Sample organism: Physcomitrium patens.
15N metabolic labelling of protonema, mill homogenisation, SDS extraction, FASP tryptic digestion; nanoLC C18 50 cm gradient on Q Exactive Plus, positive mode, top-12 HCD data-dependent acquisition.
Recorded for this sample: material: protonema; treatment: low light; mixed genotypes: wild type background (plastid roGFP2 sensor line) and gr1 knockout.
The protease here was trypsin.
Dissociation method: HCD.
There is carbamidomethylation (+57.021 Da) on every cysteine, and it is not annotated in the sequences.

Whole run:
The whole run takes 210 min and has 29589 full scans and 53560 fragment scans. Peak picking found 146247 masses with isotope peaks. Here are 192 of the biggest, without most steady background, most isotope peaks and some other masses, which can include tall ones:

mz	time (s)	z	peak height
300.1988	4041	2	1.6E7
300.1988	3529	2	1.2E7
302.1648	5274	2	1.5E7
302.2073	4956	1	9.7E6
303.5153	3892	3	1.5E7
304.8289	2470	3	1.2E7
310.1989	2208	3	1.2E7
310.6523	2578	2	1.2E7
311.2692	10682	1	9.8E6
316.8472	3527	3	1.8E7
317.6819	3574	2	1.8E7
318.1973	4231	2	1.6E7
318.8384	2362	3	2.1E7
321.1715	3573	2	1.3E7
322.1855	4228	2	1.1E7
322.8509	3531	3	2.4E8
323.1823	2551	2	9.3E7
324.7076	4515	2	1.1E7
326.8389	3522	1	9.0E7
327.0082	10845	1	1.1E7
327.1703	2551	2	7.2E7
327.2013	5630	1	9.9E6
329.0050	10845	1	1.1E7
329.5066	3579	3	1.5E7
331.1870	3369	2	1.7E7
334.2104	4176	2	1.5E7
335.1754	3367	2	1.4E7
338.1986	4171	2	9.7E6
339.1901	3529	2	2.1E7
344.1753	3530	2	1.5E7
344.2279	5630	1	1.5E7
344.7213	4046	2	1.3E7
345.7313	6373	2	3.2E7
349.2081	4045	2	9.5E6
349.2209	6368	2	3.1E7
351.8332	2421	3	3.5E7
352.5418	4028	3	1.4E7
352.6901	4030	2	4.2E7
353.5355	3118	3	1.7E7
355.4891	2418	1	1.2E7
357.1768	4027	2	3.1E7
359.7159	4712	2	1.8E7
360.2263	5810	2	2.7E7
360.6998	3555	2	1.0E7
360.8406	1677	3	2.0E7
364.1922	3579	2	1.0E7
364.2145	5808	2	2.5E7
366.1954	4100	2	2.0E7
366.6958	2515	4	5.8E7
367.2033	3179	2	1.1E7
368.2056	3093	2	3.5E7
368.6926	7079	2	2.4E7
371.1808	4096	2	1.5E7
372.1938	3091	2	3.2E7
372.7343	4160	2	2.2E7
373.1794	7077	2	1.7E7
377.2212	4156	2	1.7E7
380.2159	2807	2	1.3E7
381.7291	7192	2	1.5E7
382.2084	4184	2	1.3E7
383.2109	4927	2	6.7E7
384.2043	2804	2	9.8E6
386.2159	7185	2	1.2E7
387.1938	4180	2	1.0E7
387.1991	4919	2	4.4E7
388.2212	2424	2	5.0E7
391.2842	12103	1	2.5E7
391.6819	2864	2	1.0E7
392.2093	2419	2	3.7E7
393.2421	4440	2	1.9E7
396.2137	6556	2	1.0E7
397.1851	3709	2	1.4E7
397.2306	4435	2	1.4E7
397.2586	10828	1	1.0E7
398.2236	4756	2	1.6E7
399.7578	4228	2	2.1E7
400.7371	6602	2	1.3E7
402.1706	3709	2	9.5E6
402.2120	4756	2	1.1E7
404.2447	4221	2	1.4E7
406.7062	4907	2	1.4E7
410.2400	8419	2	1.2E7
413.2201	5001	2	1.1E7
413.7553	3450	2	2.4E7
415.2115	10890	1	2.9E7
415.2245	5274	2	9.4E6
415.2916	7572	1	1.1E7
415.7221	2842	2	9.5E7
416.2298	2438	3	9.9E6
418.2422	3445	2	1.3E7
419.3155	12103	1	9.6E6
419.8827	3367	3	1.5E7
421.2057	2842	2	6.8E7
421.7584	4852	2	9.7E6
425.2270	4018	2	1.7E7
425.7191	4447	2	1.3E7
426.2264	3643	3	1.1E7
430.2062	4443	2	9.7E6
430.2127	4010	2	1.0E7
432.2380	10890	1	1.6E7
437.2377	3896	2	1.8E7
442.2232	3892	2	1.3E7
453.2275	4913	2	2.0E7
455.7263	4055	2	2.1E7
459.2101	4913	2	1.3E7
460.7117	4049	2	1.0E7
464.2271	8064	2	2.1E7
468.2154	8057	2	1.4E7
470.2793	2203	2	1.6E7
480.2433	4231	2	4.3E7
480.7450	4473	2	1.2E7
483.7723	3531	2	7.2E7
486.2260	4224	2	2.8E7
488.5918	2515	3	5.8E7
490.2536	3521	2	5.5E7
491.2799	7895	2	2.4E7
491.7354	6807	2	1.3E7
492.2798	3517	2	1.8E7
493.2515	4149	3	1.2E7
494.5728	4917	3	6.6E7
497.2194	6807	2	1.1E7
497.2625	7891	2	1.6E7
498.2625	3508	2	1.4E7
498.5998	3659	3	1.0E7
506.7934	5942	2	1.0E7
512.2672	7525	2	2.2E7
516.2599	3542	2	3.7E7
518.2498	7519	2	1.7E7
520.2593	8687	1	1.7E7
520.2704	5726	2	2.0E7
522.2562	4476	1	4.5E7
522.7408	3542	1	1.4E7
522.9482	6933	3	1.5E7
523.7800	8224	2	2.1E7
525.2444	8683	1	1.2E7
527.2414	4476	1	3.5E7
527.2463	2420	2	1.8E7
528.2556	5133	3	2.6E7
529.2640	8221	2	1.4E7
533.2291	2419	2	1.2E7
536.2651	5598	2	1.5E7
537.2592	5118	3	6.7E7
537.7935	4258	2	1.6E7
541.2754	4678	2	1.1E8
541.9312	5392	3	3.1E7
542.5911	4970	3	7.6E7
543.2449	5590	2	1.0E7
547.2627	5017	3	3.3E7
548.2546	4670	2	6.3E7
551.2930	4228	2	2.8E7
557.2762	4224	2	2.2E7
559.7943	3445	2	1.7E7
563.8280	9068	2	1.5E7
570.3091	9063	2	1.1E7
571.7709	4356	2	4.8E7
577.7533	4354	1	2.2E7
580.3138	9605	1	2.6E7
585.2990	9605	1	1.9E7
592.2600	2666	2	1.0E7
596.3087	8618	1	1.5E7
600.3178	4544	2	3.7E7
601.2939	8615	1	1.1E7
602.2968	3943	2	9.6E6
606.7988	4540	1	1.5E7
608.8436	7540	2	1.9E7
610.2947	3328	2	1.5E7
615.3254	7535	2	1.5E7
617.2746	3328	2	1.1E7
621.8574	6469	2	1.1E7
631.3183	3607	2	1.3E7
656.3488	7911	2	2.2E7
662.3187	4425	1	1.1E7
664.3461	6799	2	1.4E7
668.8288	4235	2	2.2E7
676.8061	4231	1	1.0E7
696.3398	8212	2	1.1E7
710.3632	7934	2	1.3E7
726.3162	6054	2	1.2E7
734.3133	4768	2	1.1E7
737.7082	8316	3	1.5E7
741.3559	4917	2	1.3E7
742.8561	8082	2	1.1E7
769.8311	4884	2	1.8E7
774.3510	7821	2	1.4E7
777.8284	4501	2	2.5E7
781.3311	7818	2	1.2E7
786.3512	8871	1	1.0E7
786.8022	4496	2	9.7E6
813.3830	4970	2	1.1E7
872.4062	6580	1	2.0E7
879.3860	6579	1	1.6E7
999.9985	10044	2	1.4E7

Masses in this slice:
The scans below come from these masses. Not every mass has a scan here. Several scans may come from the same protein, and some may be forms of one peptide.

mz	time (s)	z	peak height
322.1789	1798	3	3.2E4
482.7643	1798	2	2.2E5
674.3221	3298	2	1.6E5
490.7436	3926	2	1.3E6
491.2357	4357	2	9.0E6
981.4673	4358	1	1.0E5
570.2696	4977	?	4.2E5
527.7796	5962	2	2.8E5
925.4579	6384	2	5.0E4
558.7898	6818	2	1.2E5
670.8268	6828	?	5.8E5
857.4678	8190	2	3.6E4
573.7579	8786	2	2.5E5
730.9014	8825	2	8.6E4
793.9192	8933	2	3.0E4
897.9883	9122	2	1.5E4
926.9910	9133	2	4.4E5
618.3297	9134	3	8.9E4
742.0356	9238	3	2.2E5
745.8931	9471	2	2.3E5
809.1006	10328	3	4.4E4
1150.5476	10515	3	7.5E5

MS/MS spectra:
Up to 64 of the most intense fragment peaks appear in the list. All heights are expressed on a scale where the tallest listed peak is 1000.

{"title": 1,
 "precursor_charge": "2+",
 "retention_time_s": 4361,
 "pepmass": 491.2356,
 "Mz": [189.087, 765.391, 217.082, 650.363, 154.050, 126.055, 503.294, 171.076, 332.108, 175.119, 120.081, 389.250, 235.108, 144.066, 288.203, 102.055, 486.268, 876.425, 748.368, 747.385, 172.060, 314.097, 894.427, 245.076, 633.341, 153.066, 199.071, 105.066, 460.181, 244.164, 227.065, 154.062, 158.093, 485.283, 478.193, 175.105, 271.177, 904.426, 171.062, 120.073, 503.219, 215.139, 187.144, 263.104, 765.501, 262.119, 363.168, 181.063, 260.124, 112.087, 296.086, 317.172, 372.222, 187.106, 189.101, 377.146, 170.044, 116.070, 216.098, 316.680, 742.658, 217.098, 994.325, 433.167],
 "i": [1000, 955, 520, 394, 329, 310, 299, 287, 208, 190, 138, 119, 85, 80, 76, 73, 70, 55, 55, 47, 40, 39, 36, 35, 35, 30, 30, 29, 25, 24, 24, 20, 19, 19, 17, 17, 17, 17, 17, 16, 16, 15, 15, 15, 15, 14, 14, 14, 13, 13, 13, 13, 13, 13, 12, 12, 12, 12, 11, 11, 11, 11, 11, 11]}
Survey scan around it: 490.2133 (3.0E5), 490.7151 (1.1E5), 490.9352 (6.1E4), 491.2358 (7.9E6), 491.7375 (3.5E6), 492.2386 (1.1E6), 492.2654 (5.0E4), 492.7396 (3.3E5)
Putative peptide: SEDFNTLR [almost certain]
Protein: Chlorophyll a-b binding protein, chloroplastic (LOC112286823, A9TED6)
Explained peaks:
  189.087 a2
  765.391 y6
  217.082 b2
  650.363 y5
  503.294 y4
  332.108 b3
  175.119 y1
  120.081 Imm-F
  389.250 y3
  235.108 DF-CO internal
  288.203 y2
  102.055 Imm-E
  486.268 y4-NH3
  876.425 y7-H2O
  748.368 y6-NH3
  747.385 y6-H2O
  314.097 b3-H2O
  894.427 y7
  245.076 ED internal
  633.341 y5-NH3
  199.071 b2-H2O
  227.065 ED-H2O internal
  158.093 y1-NH3
  485.283 y4-H2O
  478.193 DFNT internal
  271.177 y2-NH3
  215.139 TL internal
  187.144 TL-CO internal
  263.104 DF internal
  262.119 FN internal
  363.168 FNT internal
  112.087 Imm-R-NH3
  317.172 y5-NH3++
  372.222 y3-NH3
  377.146 DFN internal
  216.098 NT internal
  316.680 y5-H2O++

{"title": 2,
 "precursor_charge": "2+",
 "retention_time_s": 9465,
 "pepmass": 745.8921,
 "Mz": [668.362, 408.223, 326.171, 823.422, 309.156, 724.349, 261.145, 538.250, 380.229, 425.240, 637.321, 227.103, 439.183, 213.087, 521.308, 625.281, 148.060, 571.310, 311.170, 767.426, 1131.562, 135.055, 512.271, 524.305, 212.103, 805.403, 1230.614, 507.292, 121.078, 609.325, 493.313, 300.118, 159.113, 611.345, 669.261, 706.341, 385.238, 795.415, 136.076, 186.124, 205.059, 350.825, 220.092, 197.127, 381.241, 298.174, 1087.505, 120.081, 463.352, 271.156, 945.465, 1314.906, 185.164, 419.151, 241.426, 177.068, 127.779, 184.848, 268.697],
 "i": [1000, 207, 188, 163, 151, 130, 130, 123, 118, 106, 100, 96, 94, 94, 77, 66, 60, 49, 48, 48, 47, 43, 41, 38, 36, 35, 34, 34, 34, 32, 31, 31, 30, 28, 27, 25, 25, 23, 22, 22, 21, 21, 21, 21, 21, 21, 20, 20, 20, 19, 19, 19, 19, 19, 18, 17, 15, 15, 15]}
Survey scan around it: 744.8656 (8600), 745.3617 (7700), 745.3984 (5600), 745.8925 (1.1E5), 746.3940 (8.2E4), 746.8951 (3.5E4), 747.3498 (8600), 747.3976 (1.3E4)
Putative peptide: VSPDPEVVPPNVLE [almost certain]
Protein: Chlorophyll a-b binding protein, chloroplastic (LOC112286823, A9TED6)
Explained peaks:
  668.362 y6
  408.223 VPPN internal
  326.171 PEV internal
  823.422 b8
  309.156 PPN internal
  724.349 b7
  261.145 y2
  538.250 PDPEV internal
  425.240 PEVV internal
  637.321 PDPEVV internal
  227.103 PE internal
  439.183 PDPE internal
  213.087 PD internal
  521.308 PPNVL internal
  625.281 b6
  148.060 y1
  571.310 y5
  311.170 PNV internal
  767.426 y7
  1131.562 b11
  212.103 PN internal
  805.403 b8-H2O
  1230.614 b12
  300.118 SPD internal
  159.113 a2
  706.341 b7-H2O
  197.127 VP internal

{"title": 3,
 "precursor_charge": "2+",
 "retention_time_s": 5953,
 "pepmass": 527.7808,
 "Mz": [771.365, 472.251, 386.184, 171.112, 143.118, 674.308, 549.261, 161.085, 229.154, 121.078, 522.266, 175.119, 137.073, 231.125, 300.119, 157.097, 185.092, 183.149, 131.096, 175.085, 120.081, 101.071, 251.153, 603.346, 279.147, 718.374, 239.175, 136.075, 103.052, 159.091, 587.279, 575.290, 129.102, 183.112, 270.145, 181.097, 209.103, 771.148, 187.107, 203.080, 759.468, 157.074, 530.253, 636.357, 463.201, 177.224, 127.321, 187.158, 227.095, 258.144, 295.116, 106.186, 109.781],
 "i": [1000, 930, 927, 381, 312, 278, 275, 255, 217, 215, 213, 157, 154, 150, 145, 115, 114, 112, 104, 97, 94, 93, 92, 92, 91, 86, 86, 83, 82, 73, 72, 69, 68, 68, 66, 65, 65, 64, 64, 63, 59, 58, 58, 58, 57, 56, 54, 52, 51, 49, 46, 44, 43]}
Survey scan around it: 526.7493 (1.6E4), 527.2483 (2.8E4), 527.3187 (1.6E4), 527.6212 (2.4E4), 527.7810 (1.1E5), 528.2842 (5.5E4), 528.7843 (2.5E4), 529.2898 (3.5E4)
Putative peptide: GLLPSDPAER [almost certain]
Protein: Chlorophyll a-b binding protein, chloroplastic (LOC112286823, A9TED6)
Explained peaks:
  771.365 y7
  472.251 y4
  386.184 y7++
  171.112 b2
  143.118 a2
  674.308 y6
  175.119 y1
  300.119 PSD internal
  157.097 PS-CO internal
  185.092 PS internal
  587.279 y5

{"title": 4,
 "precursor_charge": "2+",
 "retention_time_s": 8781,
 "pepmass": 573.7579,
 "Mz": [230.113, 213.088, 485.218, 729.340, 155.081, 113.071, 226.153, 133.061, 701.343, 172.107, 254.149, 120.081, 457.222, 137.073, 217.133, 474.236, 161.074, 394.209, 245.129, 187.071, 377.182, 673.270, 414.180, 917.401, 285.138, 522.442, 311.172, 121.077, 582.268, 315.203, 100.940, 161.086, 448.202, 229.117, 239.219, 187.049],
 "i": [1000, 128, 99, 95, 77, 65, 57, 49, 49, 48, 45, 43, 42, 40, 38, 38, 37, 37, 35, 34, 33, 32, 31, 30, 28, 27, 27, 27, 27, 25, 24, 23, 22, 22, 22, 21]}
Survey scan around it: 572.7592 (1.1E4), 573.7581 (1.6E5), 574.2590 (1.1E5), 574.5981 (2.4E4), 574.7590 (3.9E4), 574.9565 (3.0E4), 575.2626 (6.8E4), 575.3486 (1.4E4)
Putative peptide: GMPGVCAPFPN [more likely than not]
Protein: Chlorophyll a-b binding protein, chloroplastic (LOC112286823, A9TED6), if the peptide is right
Explained peaks:
  230.113 y2
  213.088 y2-NH3
  485.218 PGVCA internal
  155.081 PG internal
  133.061 y1
  254.149 PGV internal
  120.081 Imm-F
  217.133 PF-CO internal
  474.236 y4
  161.074 a2
  245.129 PF internal
  377.182 y3
  414.180 PGVC internal
  917.401 b9
  582.268 PGVCAP internal

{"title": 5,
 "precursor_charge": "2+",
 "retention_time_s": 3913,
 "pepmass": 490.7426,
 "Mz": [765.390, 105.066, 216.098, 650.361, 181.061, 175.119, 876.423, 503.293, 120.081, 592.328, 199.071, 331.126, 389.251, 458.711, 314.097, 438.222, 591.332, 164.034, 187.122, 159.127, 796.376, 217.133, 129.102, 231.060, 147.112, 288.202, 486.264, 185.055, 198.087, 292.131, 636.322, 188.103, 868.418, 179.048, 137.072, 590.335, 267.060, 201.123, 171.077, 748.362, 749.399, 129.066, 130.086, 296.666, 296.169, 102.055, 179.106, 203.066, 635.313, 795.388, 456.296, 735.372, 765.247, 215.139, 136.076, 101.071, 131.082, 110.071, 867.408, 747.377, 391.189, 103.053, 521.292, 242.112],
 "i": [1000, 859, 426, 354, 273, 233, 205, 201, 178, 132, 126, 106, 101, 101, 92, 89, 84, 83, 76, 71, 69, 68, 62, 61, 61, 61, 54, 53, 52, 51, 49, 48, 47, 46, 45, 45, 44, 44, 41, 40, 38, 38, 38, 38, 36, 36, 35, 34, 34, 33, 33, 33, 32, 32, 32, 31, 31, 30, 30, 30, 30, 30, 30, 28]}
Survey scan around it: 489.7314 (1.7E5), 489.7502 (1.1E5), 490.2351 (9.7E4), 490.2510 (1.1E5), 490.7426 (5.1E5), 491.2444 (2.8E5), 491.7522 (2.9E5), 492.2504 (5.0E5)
Putative peptide: SQDFNTLR [almost certain]
Protein: a variant or close relative of Chlorophyll a-b binding protein, chloroplastic (LOC112286823, A9TED6)
Explained peaks:
  765.390 y6
  216.098 b2
  650.361 y5
  175.119 y1
  876.423 y7-NH3
  503.293 y4
  120.081 Imm-F
  199.071 b2-NH3
  331.126 b3
  389.251 y3
  314.097 b3-NH3
  438.222 y7-H2O++
  288.202 y2
  486.264 y4-NH3
  198.087 b2-H2O
  188.103 a2
  748.362 y6-NH3
  215.139 TL internal
  101.071 Imm-Q
  747.377 y6-H2O

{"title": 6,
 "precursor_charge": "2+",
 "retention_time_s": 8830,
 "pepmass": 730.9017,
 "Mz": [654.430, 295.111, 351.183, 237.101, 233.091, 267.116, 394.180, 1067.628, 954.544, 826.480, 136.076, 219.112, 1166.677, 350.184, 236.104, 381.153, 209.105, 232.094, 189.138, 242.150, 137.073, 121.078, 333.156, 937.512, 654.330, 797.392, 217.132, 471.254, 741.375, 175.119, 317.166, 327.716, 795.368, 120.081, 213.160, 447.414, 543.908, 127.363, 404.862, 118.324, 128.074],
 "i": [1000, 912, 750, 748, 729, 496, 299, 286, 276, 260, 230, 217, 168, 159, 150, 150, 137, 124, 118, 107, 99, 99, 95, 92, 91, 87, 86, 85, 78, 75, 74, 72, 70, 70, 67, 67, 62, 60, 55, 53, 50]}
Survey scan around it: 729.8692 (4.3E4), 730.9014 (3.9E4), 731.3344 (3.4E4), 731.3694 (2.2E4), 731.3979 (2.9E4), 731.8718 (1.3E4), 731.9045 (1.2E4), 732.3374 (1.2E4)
Putative peptide: YMVLQGDPGIVIR [almost certain]
Protein: Profilin (LOC112295420, A9RDI7)
Explained peaks:
  654.430 y6
  295.111 b2
  267.116 a2
  394.180 b3
  1067.628 y10
  954.544 y9
  826.480 y8
  136.076 Imm-Y
  1166.677 y11
  242.150 LQ internal
  937.512 y9-NH3
  175.119 y1
  327.716 y6++
  213.160 VL internal

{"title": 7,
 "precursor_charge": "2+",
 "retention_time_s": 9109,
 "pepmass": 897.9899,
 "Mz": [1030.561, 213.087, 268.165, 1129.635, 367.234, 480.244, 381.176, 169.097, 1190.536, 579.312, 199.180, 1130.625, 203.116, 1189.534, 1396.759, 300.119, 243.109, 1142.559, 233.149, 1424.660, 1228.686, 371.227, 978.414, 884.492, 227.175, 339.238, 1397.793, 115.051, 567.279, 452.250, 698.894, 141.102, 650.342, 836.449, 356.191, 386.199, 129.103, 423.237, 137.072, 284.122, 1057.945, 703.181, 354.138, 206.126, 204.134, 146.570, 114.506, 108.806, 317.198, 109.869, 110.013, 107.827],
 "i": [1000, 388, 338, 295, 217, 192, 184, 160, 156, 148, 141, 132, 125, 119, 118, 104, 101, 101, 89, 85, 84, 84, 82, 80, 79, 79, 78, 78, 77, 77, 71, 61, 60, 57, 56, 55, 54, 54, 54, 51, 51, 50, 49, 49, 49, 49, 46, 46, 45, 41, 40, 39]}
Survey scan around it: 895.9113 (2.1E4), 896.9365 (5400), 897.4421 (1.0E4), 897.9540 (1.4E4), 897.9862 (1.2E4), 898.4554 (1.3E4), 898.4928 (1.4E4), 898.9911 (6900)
Putative peptide: VSPDPAVVPPNVLEYAK [more likely than not]
Protein: a variant or close relative of Chlorophyll a-b binding protein, chloroplastic (LOC112286823, A9TED6), if the peptide is right
Explained peaks:
  1030.561 y9
  268.165 PAV internal
  1129.635 y10
  367.234 PAVV internal
  480.244 PDPAV internal
  381.176 b4-H2O
  169.097 b2-H2O
  579.312 PDPAVV internal
  1396.759 y13
  300.119 SPD internal
  1228.686 y11
  567.279 b6
  698.894 y13++
  836.449 y7
  129.103 y1-H2O
  284.122 DPA internal

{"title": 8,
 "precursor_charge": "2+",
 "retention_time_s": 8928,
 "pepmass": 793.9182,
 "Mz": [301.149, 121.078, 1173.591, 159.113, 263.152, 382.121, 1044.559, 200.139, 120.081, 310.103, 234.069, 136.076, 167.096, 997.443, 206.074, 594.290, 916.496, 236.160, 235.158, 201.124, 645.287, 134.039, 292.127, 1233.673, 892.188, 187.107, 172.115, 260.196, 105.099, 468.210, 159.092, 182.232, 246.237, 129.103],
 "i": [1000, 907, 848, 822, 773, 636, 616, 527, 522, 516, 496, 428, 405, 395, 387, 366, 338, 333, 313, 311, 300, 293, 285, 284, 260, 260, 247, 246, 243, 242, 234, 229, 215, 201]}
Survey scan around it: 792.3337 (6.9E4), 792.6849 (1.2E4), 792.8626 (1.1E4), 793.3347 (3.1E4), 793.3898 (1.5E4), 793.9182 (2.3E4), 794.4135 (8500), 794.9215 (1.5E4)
Putative peptide: SVNIEGADLELGELK [highly likely]
Protein: Plastid lipid-associated protein/fibrillin conserved domain-containing protein (LOC112284040, A0A2K1KH12)
Explained peaks:
  301.149 b3
  1173.591 y11
  159.113 a2
  1044.559 y10
  916.496 y8
  187.107 b2
  260.196 y2
  129.103 y1-H2O

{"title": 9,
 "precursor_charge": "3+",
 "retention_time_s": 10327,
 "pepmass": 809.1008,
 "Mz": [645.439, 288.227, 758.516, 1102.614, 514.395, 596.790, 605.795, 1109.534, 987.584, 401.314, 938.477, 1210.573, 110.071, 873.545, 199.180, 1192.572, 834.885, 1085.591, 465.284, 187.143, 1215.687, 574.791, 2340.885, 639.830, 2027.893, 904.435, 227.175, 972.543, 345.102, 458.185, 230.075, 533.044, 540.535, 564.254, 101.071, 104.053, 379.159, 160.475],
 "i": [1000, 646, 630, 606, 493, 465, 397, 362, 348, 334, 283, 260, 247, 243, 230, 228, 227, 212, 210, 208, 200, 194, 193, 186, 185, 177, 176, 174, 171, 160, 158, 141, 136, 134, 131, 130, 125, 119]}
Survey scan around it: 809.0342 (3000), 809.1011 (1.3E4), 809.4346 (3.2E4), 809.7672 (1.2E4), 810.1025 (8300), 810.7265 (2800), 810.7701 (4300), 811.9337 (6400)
Putative peptide: unassigned

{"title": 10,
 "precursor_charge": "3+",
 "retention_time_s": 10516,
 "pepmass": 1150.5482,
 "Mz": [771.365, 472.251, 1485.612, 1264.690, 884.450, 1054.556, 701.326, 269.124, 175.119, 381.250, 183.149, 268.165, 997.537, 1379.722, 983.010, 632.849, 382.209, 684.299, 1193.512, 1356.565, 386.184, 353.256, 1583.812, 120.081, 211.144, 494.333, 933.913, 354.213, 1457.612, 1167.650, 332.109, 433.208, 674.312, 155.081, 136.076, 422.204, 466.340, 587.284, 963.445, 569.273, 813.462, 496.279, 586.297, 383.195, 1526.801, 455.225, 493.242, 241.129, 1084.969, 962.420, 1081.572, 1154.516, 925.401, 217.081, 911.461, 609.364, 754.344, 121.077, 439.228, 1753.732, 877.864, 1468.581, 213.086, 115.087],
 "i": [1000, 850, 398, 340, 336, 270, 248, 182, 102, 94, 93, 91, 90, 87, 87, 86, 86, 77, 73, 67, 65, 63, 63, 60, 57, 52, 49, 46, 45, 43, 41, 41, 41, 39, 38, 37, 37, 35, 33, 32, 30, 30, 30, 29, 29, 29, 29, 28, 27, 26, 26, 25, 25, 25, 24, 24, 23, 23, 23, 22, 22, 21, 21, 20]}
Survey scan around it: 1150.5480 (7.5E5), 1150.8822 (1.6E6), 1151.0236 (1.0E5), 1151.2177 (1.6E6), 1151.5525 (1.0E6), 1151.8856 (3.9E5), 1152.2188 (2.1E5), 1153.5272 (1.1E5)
Against scan 3, this peptide measures about 2395.08 Da heavier. The peaks in common include that scan's y1, y4, y5, y6, y7 and y7++.
Putative peptide: SEDFNTLRDDYEPGNLGFDPLGLLPSDPAER [almost certain]
Protein: Chlorophyll a-b binding protein, chloroplastic (LOC112286823, A9TED6)
Explained peaks:
  771.365 y7
  472.251 y4
  1485.612 b12
  1264.690 y12
  884.450 y8
  1054.556 y10
  269.124 PGN internal
  175.119 y1
  381.250 PLGL internal
  183.149 PL-CO internal
  268.165 PLG internal
  997.537 y9
  1379.722 y13
  983.010 y19++
  632.849 y12++
  382.209 PGNL internal
  1193.512 b10
  1356.565 b11
  386.184 y7++
  1583.812 y15
  120.081 Imm-F
  211.144 PL internal
  494.333 PLGLL internal
  933.913 b16++
  1457.612 a12
  1167.650 y11
  332.109 b3
  433.208 LGFD internal
  674.312 y6
  155.081 PG internal
  136.076 Imm-Y
  587.284 y5
  963.445 b8
  569.273 y5-H2O
  586.297 PGNLGF internal
  383.195 DPLG internal
  1526.801 y14
  455.225 y4-NH3
  1084.969 b19-NH3++
  962.420 b17++
  925.401 b16-NH3++
  217.081 b2
  754.344 y7-NH3
  439.228 PGNLG internal
  1753.732 b15
  1468.581 b12-NH3
  213.086 DP internal

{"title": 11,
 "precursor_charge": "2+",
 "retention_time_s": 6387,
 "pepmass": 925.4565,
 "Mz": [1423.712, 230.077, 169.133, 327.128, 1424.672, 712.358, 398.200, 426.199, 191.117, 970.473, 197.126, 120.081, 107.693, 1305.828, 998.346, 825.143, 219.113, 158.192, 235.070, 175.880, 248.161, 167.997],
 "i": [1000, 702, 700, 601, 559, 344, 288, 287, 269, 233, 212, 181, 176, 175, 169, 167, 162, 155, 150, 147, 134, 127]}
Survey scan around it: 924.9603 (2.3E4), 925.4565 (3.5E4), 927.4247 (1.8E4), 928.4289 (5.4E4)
Putative peptide: DNPVPVQEPESVGEQPK isolated at M+1 [highly likely]
Protein: Uncharacterized protein (LOC112276646, A0A2K1IFE8)
Explained peaks:
  1423.712 y13
  230.077 b2
  169.133 PV-CO internal
  327.128 b3
  712.358 y13++
  398.200 a4
  426.199 b4
  970.473 y9
  197.126 PV internal

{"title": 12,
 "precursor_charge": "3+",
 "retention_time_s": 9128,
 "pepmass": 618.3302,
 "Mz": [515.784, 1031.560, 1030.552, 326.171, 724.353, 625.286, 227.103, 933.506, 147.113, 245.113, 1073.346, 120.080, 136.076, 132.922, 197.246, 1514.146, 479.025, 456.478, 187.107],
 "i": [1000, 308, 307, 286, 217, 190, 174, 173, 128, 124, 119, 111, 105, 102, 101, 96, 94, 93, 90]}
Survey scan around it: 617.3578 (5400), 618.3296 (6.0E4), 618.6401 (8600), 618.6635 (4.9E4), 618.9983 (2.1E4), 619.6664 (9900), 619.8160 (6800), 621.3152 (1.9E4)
Compared with scan 2, the neutral mass is about 362.20 Da heavier. The peaks in common include that scan's b6 and b7. Moved by the same mass: that scan's y5 to 933.506 (y8 here), y6 to 1030.552 (y9 here).
Putative peptide: VSPDPEVVPPNVLEYAK [highly likely]
Protein: Chlorophyll a-b binding protein, chloroplastic (LOC112286823, A9TED6)
Explained peaks:
  515.784 y9++
  1031.560 y9 isotope
  1030.552 y9
  326.171 PEV internal
  724.353 b7
  625.286 b6
  227.103 PE internal
  933.506 y8
  147.113 y1
  136.076 Imm-Y
  187.107 b2

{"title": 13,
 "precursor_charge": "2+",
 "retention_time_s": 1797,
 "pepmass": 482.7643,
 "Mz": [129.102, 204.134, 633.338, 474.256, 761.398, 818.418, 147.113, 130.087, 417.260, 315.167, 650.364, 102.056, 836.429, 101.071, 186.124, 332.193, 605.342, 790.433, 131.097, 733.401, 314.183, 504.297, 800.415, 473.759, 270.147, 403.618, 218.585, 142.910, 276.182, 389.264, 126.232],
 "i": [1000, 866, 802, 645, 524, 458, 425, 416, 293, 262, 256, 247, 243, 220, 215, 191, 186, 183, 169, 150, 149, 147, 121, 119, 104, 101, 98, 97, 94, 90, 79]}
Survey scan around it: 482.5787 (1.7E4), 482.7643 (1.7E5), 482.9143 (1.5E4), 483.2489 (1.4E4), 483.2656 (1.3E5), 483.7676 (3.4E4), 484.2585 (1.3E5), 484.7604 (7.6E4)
Putative peptide: RFISEQGK [almost certain]
Protein: Small ribosomal subunit protein bS18c (rps18, Q6YXM4)
Explained peaks:
  129.102 y1-H2O
  204.134 y2
  633.338 b5
  474.256 parent-NH3++
  761.398 b6
  818.418 b7
  147.113 y1
  130.087 y1-NH3
  417.260 b3
  315.167 y3-NH3
  102.056 Imm-E
  101.071 Imm-Q
  186.124 y2-H2O
  332.193 y3
  605.342 a5
  733.401 a6
  314.183 y3-H2O
  504.297 b4
  800.415 b7-H2O
  473.759 parent-H2O++
  276.182 a2
  389.264 a3

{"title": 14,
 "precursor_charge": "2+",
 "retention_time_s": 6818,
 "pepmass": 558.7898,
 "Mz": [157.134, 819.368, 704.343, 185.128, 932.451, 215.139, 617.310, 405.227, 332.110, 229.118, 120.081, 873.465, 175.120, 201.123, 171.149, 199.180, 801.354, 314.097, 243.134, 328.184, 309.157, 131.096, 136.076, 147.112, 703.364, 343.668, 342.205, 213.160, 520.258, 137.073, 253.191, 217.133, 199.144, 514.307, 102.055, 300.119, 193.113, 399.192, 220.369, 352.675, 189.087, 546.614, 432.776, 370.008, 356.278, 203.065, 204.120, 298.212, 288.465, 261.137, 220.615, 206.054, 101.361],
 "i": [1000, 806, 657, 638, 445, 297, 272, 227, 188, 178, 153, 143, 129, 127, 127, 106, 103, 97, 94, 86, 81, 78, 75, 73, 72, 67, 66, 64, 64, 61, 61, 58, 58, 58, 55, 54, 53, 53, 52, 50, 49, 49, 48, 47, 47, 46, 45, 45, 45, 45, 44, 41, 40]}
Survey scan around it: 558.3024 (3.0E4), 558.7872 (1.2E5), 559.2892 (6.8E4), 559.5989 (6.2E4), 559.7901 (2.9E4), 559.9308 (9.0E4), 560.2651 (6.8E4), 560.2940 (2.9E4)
Putative peptide: ALIDSPDMVR [almost certain]
Protein: Large ribosomal subunit protein eL14 domain-containing protein (LOC112277028, A0A7I4CKJ0)
Explained peaks:
  157.134 a2
  819.368 y7
  704.343 y6
  185.128 b2
  932.451 y8
  617.310 y5
  405.227 y3
  229.118 ID internal
  175.120 y1
  201.123 ID-CO internal
  801.354 y7-H2O
  309.157 y5++
  343.668 y6-H2O++
  342.205 LID internal
  520.258 y4
  300.119 DSP internal
  352.675 y6++
  203.065 DS internal
  298.212 b3

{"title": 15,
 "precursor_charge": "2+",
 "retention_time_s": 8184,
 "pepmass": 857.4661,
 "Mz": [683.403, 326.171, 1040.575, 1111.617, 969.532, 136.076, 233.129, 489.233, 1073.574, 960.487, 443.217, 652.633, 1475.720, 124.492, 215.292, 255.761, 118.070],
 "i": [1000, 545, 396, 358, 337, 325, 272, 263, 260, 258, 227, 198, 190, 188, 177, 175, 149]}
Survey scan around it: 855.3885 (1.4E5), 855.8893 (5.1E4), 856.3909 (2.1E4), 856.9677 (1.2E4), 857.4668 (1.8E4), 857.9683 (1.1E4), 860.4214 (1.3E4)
Putative peptide: YPLDLAAGTGAPPQTIK isolated at M+1 [highly likely]
Protein: X8 domain-containing protein (LOC112275017, A9T438)
Explained peaks:
  683.403 y6
  326.171 PLD internal
  1040.575 y11
  1111.617 y12
  969.532 y10
  136.076 Imm-Y
  233.129 a2
  489.233 b4

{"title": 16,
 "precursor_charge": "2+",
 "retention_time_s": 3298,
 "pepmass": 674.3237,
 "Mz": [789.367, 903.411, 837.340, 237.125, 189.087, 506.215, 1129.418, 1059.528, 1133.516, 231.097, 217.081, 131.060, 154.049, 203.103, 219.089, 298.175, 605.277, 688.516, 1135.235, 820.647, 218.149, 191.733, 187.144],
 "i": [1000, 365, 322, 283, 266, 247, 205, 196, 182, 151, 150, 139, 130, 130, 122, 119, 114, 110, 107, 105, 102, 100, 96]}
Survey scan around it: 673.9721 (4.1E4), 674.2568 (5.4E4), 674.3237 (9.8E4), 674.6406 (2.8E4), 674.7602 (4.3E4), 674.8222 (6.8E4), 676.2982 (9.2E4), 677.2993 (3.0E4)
Putative peptide: ITTENPSVGNCR [highly likely]
Protein: X8 domain-containing protein (LOC112275017, A9T438)
Explained peaks:
  789.367 y7
  903.411 y8
  506.215 y4
  231.097 TE internal
  203.103 TT internal
  298.175 b3-H2O
  605.277 y5
  187.144 a2

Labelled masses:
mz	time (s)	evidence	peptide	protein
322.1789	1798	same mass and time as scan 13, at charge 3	RFISEQGK	rps18
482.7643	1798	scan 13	RFISEQGK	rps18
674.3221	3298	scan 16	ITTENPSVGNCR	X8 domain-containing protein (A9T438)
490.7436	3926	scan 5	SQDFNTLR	a variant or close relative of Chlorophyll a-b binding protein, chloroplastic (A9TED6)
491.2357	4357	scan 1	SEDFNTLR	Chlorophyll a-b binding protein, chloroplastic (A9TED6)
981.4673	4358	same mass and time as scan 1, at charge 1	SEDFNTLR	Chlorophyll a-b binding protein, chloroplastic (A9TED6)
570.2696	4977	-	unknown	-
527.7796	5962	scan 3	GLLPSDPAER	Chlorophyll a-b binding protein, chloroplastic (A9TED6)
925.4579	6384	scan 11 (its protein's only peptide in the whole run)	DNPVPVQEPESVGEQPK isolated at M+1	Uncharacterized protein (A0A2K1IFE8) (rests on one peptide)
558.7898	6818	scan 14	ALIDSPDMVR	Large ribosomal subunit protein eL14 domain-containing protein (A0A7I4CKJ0)
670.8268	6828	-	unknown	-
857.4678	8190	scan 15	YPLDLAAGTGAPPQTIK isolated at M+1	X8 domain-containing protein (A9T438)
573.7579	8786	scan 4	GMPGVCAPFPN (uncertain)	Chlorophyll a-b binding protein, chloroplastic (A9TED6), if the peptide is right
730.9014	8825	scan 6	YMVLQGDPGIVIR	Profilin (A9RDI7)
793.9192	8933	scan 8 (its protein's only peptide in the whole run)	SVNIEGADLELGELK	Plastid lipid-associated protein/fibrillin conserved domain-containing protein (A0A2K1KH12) (rests on one peptide)
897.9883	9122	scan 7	VSPDPAVVPPNVLEYAK (uncertain)	a variant or close relative of Chlorophyll a-b binding protein, chloroplastic (A9TED6), if the peptide is right
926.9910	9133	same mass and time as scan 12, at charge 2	VSPDPEVVPPNVLEYAK	Chlorophyll a-b binding protein, chloroplastic (A9TED6)
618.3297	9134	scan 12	VSPDPEVVPPNVLEYAK	Chlorophyll a-b binding protein, chloroplastic (A9TED6)
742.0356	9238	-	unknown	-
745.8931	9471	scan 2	VSPDPEVVPPNVLE	Chlorophyll a-b binding protein, chloroplastic (A9TED6)
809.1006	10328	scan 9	unknown	-
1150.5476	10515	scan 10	SEDFNTLRDDYEPGNLGFDPLGLLPSDPAER	Chlorophyll a-b binding protein, chloroplastic (A9TED6)

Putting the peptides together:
- Scans 1, 2, 3, 5, 10 and 12: 6 peptides of Chlorophyll a-b binding protein, chloroplastic (LOC112286823, A9TED6) or of its close relatives. Scans 4 and 7 may belong here too.
- Scans 15 and 16: 2 peptides of X8 domain-containing protein (LOC112275017, A9T438). These scans cover residues 342-358 and 439-450 of its 495 residues.